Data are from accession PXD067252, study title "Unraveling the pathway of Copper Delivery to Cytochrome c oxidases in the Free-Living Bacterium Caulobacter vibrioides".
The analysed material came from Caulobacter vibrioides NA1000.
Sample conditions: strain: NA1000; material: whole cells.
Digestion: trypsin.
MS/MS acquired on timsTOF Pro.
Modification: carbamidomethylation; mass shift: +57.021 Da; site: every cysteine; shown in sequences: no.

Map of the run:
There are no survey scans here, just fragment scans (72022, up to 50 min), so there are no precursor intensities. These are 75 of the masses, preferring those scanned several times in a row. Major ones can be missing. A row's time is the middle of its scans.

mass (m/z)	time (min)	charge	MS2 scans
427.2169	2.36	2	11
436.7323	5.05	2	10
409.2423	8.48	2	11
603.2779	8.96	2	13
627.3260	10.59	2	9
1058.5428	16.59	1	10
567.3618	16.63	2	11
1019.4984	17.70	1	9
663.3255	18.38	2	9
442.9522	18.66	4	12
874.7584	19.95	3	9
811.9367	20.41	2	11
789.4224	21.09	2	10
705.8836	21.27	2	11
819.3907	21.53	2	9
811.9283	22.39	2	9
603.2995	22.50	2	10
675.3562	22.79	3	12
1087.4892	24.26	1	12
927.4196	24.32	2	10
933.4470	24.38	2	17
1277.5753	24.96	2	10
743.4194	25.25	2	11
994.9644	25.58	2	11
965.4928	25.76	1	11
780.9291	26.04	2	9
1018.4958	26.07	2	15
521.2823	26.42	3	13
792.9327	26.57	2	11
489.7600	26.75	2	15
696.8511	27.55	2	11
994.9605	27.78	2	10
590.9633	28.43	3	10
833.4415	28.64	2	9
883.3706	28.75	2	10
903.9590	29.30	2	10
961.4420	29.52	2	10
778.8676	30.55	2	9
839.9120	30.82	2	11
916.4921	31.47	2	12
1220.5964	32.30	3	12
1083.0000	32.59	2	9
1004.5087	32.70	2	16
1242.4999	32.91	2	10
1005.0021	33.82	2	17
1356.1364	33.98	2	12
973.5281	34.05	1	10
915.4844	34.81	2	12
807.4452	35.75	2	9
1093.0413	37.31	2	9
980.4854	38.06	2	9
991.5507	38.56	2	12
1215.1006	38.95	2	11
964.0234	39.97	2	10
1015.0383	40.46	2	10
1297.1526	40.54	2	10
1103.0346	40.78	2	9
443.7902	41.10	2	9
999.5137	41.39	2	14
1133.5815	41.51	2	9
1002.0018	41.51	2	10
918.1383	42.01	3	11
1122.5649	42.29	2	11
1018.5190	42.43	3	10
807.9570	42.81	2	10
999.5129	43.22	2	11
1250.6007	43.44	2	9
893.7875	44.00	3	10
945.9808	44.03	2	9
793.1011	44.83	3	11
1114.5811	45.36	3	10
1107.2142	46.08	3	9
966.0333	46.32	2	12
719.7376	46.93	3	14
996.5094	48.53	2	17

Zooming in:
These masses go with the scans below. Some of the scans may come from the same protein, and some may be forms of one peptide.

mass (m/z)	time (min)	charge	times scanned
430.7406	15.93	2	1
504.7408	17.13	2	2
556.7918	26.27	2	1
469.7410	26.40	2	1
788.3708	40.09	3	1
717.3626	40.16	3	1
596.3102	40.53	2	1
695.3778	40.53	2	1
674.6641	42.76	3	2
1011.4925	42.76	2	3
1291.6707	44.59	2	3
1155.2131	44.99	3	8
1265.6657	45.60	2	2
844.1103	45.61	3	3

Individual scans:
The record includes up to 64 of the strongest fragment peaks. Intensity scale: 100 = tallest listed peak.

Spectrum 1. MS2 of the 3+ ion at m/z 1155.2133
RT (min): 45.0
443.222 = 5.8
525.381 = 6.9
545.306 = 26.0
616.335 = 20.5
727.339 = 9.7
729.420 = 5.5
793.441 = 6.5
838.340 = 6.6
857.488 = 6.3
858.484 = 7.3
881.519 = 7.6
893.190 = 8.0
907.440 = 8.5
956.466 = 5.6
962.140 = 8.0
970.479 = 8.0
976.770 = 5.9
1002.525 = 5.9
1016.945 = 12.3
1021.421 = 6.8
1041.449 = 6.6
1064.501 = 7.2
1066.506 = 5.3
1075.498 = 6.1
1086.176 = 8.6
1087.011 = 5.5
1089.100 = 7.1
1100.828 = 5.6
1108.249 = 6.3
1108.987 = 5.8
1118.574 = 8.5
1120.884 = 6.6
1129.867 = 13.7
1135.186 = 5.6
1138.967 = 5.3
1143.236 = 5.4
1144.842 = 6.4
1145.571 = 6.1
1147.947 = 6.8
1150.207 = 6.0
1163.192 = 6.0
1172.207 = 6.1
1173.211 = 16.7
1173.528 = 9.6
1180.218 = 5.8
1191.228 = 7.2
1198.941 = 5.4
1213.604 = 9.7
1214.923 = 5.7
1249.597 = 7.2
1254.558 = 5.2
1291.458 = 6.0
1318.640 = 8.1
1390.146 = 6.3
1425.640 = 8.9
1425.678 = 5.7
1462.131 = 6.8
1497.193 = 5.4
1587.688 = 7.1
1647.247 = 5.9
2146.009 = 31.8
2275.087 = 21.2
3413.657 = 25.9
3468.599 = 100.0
Peak identities:
2146.01: b19
545.31: y5
616.34: y6
1016.95: b18²⁺
1173.53: b21²⁺
1118.57: y10
1318.64: y12
970.48: y18-H2O²⁺
1064.50: b19-H2O²⁺
857.49: y8
729.42: y7
Assignment: GTLFFCDTHVNVDPTAEQIAECTQLAAEAVR [0.60]
Protein: NADP-dependent malic enzyme (CCNA_02704, A0A0H3CCV7), if the peptide is right

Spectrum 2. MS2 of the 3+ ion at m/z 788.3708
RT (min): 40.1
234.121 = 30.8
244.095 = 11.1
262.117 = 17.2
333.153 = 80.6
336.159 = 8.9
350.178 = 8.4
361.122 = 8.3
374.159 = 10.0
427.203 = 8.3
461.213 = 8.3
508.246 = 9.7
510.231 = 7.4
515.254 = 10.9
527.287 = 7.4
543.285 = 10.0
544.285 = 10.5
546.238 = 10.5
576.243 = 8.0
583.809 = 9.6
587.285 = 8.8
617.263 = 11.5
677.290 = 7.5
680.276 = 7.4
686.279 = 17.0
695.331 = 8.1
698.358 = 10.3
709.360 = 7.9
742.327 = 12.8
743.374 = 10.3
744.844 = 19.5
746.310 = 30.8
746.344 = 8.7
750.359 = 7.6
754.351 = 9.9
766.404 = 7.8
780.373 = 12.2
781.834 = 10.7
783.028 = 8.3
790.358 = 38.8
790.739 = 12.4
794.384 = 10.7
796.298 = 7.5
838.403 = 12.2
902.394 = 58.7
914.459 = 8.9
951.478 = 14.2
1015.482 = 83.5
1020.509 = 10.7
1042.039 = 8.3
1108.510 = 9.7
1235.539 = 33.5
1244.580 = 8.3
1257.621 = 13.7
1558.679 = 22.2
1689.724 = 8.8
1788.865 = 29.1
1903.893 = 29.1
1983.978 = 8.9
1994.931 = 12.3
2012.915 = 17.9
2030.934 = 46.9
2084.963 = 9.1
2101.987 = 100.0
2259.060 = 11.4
Peak identities:
2101.99: y19
1015.48: y9
333.15: b3
902.39: y8
2030.93: y18
1235.54: b11
234.12: a2
746.31: y6
744.84: y13²⁺
2012.92: y18-H2O
262.12: b2
1257.62: y11
838.40: y8-CH4SO
617.26: y5
794.38: y14²⁺
546.24: y4
508.25: y9²⁺
2084.96: y19-NH3
461.21: b4
576.24: b5
750.36: y20³⁺
677.29: b6
Assignment: NFAQDTVVCAEILGVEADM(+15.99)HK [0.99]
Protein: Deoxyhypusine synthase-like protein (CC_0359, Q9AB72)

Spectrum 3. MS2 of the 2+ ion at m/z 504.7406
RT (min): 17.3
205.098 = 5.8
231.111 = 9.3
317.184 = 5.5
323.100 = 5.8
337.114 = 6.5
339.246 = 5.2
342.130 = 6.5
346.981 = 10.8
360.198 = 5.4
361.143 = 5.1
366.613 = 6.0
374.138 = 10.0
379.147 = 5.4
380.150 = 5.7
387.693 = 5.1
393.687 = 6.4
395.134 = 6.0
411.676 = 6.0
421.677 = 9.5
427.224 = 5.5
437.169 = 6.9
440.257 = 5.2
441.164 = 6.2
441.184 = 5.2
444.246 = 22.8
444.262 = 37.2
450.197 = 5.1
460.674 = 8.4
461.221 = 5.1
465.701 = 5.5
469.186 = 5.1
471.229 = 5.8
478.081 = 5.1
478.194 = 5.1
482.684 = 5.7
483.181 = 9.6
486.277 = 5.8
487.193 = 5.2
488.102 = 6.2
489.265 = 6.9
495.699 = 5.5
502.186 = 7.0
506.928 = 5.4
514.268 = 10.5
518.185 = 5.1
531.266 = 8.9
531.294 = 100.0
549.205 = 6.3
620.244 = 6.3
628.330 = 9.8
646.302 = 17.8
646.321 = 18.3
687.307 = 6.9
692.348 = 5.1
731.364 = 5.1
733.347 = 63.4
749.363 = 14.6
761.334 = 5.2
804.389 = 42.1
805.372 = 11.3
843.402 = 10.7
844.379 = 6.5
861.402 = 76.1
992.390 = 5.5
Peak identities:
531.29: y5
861.40: y9
733.35: y7
804.39: y8
444.26: y4
646.32: y6
843.40: y9-H2O
514.27: y5-NH3
844.38: y9-NH3
393.69: y8-H2O²⁺
205.10: b2
427.22: y4-NH3
478.19: b5
450.20: a5
Assignment: FGASDSPTAR [0.99]
Protein: NADP-dependent malic enzyme (CCNA_02704, A0A0H3CCV7)

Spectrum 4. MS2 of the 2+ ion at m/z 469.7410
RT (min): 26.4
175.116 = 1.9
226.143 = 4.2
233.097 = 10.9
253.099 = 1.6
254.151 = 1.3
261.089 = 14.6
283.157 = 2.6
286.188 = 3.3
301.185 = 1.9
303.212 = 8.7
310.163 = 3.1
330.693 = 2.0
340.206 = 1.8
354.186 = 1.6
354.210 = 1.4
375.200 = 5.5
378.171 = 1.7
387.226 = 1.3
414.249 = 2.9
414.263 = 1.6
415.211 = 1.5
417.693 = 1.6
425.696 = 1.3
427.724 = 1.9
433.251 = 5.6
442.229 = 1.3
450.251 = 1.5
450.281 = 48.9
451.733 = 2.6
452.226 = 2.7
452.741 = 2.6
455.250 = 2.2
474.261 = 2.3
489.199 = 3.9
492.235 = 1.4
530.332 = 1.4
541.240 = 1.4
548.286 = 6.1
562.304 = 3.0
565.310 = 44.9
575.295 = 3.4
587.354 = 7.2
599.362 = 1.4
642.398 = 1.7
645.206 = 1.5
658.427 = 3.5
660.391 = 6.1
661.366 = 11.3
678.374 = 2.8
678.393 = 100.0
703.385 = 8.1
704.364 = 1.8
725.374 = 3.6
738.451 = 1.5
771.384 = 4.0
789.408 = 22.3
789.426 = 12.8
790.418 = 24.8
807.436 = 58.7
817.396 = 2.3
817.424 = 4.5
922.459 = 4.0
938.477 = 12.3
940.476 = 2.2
Peak identities:
678.39: y5
807.44: y6
450.28: y3
565.31: y4
790.42: y6-NH3
261.09: b2
789.43: y6-H2O
938.48: prec
661.37: y5-NH3
233.10: a2
303.21: y2
548.29: y4-NH3
433.25: y3-NH3
489.20: b4
286.19: y2-NH3
283.16: y4²⁺
330.69: y5-H2O²⁺
175.12: y1
Assignment: MELDFKR [0.99]
Protein: Short-chain acyl-CoA hydrolase (CCNA_03342, A0A0H3CC32)

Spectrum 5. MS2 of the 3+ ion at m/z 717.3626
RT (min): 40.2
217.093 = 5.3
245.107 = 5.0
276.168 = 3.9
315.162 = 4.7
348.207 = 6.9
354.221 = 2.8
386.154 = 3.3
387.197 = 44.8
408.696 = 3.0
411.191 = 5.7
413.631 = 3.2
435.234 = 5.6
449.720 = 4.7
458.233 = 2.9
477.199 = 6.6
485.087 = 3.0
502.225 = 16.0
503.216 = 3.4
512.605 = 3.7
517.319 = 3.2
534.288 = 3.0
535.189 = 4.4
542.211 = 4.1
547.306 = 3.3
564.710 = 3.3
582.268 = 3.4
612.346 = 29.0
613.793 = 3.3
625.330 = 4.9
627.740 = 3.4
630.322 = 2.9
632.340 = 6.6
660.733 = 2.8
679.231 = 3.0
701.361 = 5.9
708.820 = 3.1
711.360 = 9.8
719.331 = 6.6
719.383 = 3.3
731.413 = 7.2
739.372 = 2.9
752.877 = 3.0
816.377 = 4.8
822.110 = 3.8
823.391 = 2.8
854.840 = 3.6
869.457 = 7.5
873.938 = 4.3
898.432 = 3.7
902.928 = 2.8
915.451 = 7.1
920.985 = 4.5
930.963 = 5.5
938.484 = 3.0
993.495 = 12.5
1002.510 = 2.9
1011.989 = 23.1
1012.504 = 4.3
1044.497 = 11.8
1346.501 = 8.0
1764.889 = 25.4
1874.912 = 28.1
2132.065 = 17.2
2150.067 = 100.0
Peak identities:
2150.07: prec
387.20: y3
1874.91: y17
502.23: y4
993.50: b9
1044.50: y9
711.36: prec-H2O³⁺
731.41: b7
915.45: y8
477.20: internal-DVFD
632.34: b6
701.36: y6
930.96: b17²⁺
816.38: y7
449.72: y8-NH3²⁺
873.94: y15²⁺
276.17: b2
898.43: y8-NH3
517.32: b5
408.70: y7²⁺
458.23: y8²⁺
630.32: y5
Assignment: KFAGIDVFDIEVDAKDPDR [0.99]
Protein: NADP-dependent malic enzyme (CCNA_02704, A0A0H3CCV7)

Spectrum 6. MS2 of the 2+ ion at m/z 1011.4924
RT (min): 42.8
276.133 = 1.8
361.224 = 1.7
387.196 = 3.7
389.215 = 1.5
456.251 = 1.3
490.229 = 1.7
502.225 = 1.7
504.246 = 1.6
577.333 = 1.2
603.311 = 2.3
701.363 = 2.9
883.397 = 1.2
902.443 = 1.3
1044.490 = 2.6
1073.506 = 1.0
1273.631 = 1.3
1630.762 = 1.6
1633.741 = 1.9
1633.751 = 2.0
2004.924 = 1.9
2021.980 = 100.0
Against scan 5, the neutral mass is about 128.10 Da lighter. Shared peaks include that scan's y3, y4, y6 and y9. Shifted by that mass: that scan's b5 to 389.22 (b4 here), b6 to 504.25 (b5 here), b7 to 603.31 (b6 here).
Peak identities:
2021.98: prec
387.20: y3
701.36: y6
1044.49: y9
603.31: b6
1633.75: y14
276.13: b3
361.22: a4
502.23: y4
504.25: b5
389.22: b4
902.44: y16²⁺
Assignment: FAGIDVFDIEVDAKDPDR [0.99]
Protein: NADP-dependent malic enzyme (CCNA_02704, A0A0H3CCV7)

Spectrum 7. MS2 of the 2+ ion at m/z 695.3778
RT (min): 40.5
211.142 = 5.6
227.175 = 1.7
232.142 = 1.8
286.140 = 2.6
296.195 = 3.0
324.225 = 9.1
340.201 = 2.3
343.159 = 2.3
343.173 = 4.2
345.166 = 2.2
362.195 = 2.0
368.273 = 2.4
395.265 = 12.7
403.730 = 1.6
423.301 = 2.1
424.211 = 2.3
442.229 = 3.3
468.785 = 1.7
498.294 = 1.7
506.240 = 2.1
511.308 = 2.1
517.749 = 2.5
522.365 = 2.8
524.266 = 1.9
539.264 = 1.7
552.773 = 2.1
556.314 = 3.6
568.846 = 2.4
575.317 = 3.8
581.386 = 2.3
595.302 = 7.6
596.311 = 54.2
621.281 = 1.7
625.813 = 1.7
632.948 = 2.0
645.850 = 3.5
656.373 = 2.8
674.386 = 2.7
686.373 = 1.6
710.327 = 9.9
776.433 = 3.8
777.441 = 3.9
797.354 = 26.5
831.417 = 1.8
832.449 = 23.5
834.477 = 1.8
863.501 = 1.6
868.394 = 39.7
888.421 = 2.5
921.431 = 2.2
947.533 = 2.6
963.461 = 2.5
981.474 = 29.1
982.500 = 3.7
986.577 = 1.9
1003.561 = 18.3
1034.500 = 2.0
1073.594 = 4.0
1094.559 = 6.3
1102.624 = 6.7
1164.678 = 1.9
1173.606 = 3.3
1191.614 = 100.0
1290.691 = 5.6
Peak identities:
1191.61: y10
596.31: y10²⁺
868.39: y7
981.47: y8
797.35: y6
395.27: internal-PLIA
710.33: y5
324.23: internal-PLI
595.30: y4
1094.56: y9
211.14: internal-PL
1290.69: y11
777.44: b8-H2O
645.85: y11²⁺
1173.61: y10-H2O
296.20: b3
522.37: b5
963.46: y8-H2O
524.27: y3
227.18: internal-LI
539.26: y9-NH3²⁺
686.37: prec-H2O²⁺
Assignment: VVPLIASDAYWR [0.99]
Protein: Deoxyhypusine synthase-like protein (CC_0359, Q9AB72)

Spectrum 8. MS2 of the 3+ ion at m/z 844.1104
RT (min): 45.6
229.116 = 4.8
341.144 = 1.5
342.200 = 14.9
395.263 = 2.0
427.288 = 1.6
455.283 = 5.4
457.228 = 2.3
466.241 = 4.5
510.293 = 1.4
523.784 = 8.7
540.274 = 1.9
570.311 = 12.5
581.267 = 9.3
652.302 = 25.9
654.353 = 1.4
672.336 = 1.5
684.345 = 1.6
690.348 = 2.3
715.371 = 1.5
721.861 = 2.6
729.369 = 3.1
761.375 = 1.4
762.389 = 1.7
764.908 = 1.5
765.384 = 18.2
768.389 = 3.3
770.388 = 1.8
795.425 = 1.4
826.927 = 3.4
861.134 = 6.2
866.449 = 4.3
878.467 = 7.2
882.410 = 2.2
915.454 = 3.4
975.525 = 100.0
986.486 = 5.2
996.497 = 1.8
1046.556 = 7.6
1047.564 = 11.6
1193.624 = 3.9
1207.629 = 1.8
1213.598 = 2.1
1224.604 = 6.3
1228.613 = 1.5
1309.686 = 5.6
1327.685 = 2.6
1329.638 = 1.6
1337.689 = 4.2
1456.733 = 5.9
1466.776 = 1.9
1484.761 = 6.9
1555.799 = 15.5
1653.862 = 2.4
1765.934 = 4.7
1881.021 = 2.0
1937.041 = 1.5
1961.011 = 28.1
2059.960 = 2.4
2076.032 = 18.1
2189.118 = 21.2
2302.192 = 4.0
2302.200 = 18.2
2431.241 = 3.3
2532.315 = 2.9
Peak identities:
975.53: y8
1961.01: y17
652.30: y5
2189.12: y19
765.38: y6
2302.20: y20
2076.03: y18
1555.80: b14
342.20: b3
570.31: b5
581.27: y4
523.78: y9²⁺
1046.56: y9
878.47: y7
1484.76: b13
1224.60: b11
455.28: b4
229.12: b2
1765.93: b16
466.24: y3
866.45: b8
1337.69: b12
1193.62: y10
826.93: b15²⁺
2431.24: y21
395.26: internal-APLI
540.27: internal-PQADK
1207.63: y21-NH3²⁺
427.29: a4
341.14: internal-DPQ
795.43: b7
510.29: internal-PLIAD
Assignment: VEIIDPQADKDLFAPLIADYQR [0.99]
Protein: NADP-dependent malic enzyme (CCNA_02704, A0A0H3CCV7)

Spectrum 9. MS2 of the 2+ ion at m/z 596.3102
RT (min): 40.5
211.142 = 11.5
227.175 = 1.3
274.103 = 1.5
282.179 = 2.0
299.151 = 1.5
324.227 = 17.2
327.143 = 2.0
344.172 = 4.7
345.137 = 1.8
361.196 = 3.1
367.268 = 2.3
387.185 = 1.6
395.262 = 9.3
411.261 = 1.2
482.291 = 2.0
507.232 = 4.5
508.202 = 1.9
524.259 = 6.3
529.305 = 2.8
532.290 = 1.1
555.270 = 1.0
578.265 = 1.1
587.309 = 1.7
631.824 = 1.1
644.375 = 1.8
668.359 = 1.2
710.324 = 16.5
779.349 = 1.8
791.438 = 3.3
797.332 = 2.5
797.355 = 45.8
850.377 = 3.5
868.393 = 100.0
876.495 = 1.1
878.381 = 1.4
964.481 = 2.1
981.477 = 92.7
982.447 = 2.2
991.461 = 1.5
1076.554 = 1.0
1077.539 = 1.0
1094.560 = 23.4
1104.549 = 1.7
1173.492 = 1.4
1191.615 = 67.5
Against scan 7, this peptide measures about 198.14 Da lighter. Recurring here: scan 7's y3, y5, y6, y7, y8 and y9. Shifted by that mass: that scan's b5 to 324.23 (b3 here).
Peak identities:
868.39: y7
981.48: y8
1191.62: prec
797.36: y6
1094.56: y9
324.23: b3
710.32: y5
211.14: b2
395.26: b4
524.26: y3
344.17: y2-NH3
507.23: y3-NH3
850.38: y7-H2O
361.20: y2
367.27: a4
482.29: b5
345.14: internal-ASDA
779.35: y6-H2O
587.31: prec-H2O²⁺
387.19: internal-IASD
274.10: internal-ASD
227.18: internal-LI
668.36: b7
578.27: y4-NH3
1076.55: y9-H2O
1077.54: y9-NH3
Assignment: PLIASDAYWR [0.99]
Protein: Deoxyhypusine synthase-like protein (CC_0359, Q9AB72)

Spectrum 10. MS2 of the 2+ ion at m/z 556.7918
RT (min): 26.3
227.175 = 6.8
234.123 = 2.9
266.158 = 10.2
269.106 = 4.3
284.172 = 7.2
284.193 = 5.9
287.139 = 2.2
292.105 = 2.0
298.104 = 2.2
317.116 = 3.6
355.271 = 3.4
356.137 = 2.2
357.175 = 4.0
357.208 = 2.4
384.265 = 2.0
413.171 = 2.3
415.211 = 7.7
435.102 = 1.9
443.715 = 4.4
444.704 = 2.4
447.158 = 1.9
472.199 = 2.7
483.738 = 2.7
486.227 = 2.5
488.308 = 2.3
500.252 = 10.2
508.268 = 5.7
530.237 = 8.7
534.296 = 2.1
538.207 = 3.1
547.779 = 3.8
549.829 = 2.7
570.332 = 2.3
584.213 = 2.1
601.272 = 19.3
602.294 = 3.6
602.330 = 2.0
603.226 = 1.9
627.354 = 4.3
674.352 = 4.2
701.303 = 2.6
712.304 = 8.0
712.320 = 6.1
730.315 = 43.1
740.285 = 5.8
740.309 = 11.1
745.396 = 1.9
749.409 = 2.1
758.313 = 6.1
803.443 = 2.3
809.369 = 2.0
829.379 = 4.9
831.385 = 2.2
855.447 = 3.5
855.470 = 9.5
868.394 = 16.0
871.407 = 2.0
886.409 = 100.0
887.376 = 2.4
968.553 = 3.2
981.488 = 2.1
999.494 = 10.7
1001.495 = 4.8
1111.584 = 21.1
Peak identities:
886.41: y8
730.32: y6
601.27: y5
868.39: y8-H2O
999.49: y9
500.25: y9²⁺
530.24: y4
712.30: y6-H2O
415.21: y3
284.17: y2
227.18: b2
284.19: b3
829.38: y7
443.72: y8²⁺
269.11: internal-MH
357.18: internal-GVEA
547.78: prec-H2O²⁺
483.74: b9²⁺
981.49: y9-H2O
Assignment: ILGVEADMHK [0.99]
Protein: Deoxyhypusine synthase-like protein (CC_0359, Q9AB72)

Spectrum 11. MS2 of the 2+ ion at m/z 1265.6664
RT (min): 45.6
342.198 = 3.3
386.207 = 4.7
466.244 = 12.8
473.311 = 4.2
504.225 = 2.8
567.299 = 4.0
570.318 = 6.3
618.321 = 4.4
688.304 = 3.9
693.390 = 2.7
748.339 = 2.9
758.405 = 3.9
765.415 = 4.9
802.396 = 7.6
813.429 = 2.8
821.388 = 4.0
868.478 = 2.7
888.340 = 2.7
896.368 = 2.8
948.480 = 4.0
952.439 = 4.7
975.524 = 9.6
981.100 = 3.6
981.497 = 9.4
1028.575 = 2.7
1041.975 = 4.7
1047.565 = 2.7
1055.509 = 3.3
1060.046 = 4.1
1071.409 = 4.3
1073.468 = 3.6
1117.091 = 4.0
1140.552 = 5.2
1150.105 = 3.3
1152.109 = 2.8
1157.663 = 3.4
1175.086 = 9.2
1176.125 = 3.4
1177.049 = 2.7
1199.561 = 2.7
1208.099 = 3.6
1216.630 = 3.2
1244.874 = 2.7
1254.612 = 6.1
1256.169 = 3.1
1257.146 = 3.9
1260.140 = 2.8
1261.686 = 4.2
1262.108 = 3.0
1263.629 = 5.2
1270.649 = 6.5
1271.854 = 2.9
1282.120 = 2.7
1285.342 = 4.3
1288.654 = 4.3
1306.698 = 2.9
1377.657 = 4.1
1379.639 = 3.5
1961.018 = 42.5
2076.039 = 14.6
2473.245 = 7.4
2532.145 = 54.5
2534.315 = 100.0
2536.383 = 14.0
The same neutral mass as scan 8, at another charge and at about the same time. The peaks in common include scan 8's b3, b5, y3, y8, y17 and y18.
Peak identities:
1961.02: y17
2076.04: y18
466.24: y3
975.52: y8
981.50: b9
570.32: b5
1257.15: prec-NH3²⁺
342.20: b3
1306.70: y11
Assignment: VEIIDPQADKDLFAPLIADYQR [0.90]
Protein: NADP-dependent malic enzyme (CCNA_02704, A0A0H3CCV7)

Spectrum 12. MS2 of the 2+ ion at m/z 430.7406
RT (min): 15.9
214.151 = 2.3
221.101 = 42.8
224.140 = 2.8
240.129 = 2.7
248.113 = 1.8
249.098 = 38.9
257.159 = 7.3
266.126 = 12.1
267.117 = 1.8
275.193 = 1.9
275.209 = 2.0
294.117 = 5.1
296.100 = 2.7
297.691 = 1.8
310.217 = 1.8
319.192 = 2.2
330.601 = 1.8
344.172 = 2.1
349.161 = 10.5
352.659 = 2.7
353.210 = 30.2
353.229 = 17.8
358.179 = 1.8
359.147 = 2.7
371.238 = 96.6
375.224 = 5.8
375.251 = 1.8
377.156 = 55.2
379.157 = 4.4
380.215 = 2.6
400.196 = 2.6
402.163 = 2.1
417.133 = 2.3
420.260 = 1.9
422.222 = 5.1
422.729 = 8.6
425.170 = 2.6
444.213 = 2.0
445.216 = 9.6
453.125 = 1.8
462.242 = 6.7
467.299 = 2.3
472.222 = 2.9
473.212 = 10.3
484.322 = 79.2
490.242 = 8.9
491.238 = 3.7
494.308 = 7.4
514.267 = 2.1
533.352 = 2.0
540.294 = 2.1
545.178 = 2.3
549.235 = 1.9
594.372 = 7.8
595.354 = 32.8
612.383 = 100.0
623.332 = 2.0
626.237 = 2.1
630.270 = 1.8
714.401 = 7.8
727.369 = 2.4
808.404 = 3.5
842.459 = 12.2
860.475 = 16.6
Peak identities:
612.38: y5
371.24: y3
484.32: y4
377.16: b3
221.10: a2
249.10: b2
595.35: y5-NH3
353.23: y3-H2O
860.48: prec
266.13: internal-HQ
349.16: a3
473.21: b4-NH3
490.24: b4
257.16: y2-NH3
462.24: a4
375.22: y6²⁺
422.22: prec-NH3²⁺
359.15: b3-H2O
467.30: y4-NH3
Assignment: (-18.01)-EHQLPVR [0.70]
Protein: Short-chain acyl-CoA hydrolase (CCNA_03342, A0A0H3CC32), if the peptide is right

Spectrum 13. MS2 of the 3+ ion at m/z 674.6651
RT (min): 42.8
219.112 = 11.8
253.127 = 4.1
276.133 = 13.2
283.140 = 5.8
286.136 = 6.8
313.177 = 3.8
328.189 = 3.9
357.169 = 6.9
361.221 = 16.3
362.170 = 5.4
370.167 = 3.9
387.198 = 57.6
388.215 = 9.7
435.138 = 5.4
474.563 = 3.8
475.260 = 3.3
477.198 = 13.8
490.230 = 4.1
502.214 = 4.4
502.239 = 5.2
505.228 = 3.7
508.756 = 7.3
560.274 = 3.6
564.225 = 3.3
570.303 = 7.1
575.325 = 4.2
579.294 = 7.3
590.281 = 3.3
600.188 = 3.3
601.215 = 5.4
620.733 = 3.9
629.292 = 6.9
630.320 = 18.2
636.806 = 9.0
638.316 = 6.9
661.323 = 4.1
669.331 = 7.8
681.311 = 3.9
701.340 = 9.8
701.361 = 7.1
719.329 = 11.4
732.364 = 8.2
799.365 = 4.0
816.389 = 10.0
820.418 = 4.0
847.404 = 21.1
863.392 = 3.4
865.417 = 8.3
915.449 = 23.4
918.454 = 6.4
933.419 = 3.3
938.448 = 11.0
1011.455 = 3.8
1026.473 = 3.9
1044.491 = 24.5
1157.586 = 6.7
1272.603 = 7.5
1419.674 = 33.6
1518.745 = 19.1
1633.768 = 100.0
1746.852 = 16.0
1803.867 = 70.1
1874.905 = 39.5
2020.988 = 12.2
Same neutral mass as scan 6, in a different charge state and at about the same time. Shared peaks include that scan's b3, y3, y6, y9 and y14.
Peak identities:
1633.77: y14
1803.87: y16
387.20: y3
1874.91: y17
1419.67: y12
1044.49: y9
915.45: y8
847.40: b8-H2O
1518.75: y13
630.32: y5
1746.85: y15
477.20: internal-DVFD
276.13: b3
219.11: b2
816.39: y7
701.34: y12-H2O²⁺
636.81: y11²⁺
865.42: b8
732.36: b7-H2O
1272.60: y11
579.29: y10²⁺
701.36: y6
1157.59: y10
362.17: internal-DVF
799.37: y7-NH3
370.17: y3-NH3
1026.47: y9-H2O
505.23: internal-FDIE
Assignment: FAGIDVFDIEVDAKDPDR [0.99]
Protein: NADP-dependent malic enzyme (CCNA_02704, A0A0H3CCV7)

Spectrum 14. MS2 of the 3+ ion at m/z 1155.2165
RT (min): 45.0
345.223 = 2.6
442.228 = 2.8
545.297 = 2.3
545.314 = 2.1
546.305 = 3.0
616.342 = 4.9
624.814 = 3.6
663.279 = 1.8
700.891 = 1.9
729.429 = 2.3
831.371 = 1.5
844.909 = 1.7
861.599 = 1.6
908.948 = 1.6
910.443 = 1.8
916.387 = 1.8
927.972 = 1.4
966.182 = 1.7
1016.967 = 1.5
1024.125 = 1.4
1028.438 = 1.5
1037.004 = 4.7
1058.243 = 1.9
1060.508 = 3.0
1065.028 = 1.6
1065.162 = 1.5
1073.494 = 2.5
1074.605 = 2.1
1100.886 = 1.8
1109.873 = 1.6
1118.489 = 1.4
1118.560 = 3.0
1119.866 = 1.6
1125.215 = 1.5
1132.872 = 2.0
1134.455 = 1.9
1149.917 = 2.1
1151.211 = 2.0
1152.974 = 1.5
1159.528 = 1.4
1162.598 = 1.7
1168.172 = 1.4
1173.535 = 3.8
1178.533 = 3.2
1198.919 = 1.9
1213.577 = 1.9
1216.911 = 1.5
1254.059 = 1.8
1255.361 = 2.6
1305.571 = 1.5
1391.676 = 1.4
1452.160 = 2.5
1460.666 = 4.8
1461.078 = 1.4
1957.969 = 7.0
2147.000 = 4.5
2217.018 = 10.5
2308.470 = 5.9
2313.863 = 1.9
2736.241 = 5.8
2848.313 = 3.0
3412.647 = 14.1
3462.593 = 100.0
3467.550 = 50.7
Peak identities:
2217.02: b20
1957.97: y18
616.34: y6
1037.00: y19²⁺
1173.54: b21²⁺
1178.53: b10
1118.56: y10
2848.31: b25
345.22: y3
1073.49: b19²⁺
545.30: y5
729.43: y7
844.91: y15²⁺
1016.97: b18²⁺
Assignment: GTLFFCDTHVNVDPTAEQIAECTQLAAEAVR [0.90]
Protein: NADP-dependent malic enzyme (CCNA_02704, A0A0H3CCV7)

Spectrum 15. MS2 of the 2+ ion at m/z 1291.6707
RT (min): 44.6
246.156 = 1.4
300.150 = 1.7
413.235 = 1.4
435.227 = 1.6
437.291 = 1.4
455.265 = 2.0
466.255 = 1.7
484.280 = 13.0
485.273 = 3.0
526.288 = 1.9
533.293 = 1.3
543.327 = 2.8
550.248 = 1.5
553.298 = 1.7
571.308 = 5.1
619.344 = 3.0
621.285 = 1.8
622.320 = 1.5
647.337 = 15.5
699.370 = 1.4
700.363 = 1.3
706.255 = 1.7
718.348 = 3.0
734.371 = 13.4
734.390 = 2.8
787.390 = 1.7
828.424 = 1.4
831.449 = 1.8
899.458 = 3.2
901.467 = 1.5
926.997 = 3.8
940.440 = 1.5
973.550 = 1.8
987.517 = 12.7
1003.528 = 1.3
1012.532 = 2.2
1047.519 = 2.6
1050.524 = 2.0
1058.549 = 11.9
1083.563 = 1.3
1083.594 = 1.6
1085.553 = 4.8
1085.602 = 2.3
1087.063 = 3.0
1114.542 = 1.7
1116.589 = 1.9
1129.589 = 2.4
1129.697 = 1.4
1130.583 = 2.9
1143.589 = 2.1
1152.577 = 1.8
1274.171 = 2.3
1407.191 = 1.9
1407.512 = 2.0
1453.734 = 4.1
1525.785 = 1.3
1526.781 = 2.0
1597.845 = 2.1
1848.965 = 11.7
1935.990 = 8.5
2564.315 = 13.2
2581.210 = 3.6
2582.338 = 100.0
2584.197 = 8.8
Peak identities:
2582.34: prec
647.34: b6
734.37: b7
484.28: b5
987.52: b10
1058.55: b11
1848.97: y18
1935.99: y19
1085.55: y21²⁺
1453.73: y13
899.46: y8
619.34: a6
1130.58: b12 M+1
1129.59: b12
1012.53: y9
300.15: b3
435.23: internal-LAYS
1083.59: y10
413.24: b4
699.37: y6
246.16: y2
828.42: y7
Assignment: DLALAYSPGVAAPCIAIAENPELAR [0.50] or DLALAYSPGVAAPCLAIAENPELAR [0.50]
I/L variants: identical fragment masses.
Protein: NADP-dependent malic enzyme (CCNA_02704, A0A0H3CCV7)

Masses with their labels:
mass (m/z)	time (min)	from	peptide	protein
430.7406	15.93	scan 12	(-18.01)-EHQLPVR (uncertain)	Short-chain acyl-CoA hydrolase (A0A0H3CC32), if the peptide is right
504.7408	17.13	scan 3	FGASDSPTAR	NADP-dependent malic enzyme (A0A0H3CCV7)
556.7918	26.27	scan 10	ILGVEADMHK	CC_0359
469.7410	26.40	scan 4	MELDFKR	Short-chain acyl-CoA hydrolase (A0A0H3CC32)
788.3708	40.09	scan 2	NFAQDTVVCAEILGVEADM(+15.99)HK	CC_0359
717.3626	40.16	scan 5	KFAGIDVFDIEVDAKDPDR	NADP-dependent malic enzyme (A0A0H3CCV7)
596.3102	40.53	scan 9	PLIASDAYWR	CC_0359
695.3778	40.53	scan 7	VVPLIASDAYWR	CC_0359
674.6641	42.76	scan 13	FAGIDVFDIEVDAKDPDR	NADP-dependent malic enzyme (A0A0H3CCV7)
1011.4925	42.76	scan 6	FAGIDVFDIEVDAKDPDR	NADP-dependent malic enzyme (A0A0H3CCV7)
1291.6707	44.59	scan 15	DLALAYSPGVAAPCIAIAENPELAR (I or L uncertain)	NADP-dependent malic enzyme (A0A0H3CCV7)
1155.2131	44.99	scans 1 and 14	GTLFFCDTHVNVDPTAEQIAECTQLAAEAVR	NADP-dependent malic enzyme (A0A0H3CCV7)
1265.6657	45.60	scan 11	VEIIDPQADKDLFAPLIADYQR	NADP-dependent malic enzyme (A0A0H3CCV7)
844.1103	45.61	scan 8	VEIIDPQADKDLFAPLIADYQR	NADP-dependent malic enzyme (A0A0H3CCV7)

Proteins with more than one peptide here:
- Scans 2, 7, 9 and 10: 4 peptides of Deoxyhypusine synthase-like protein (CC_0359, Q9AB72). These scans cover residues 275-295 and 339-350 of its 367 residues.
- Scans 3, 5, 6, 8, 11, 13, 14 and 15: 6 peptides of NADP-dependent malic enzyme (CCNA_02704, A0A0H3CCV7). These scans cover residues 34-58, 100-118, 493-514, 589-619 and 635-644 of its 758 residues. Scan 1 may belong here too.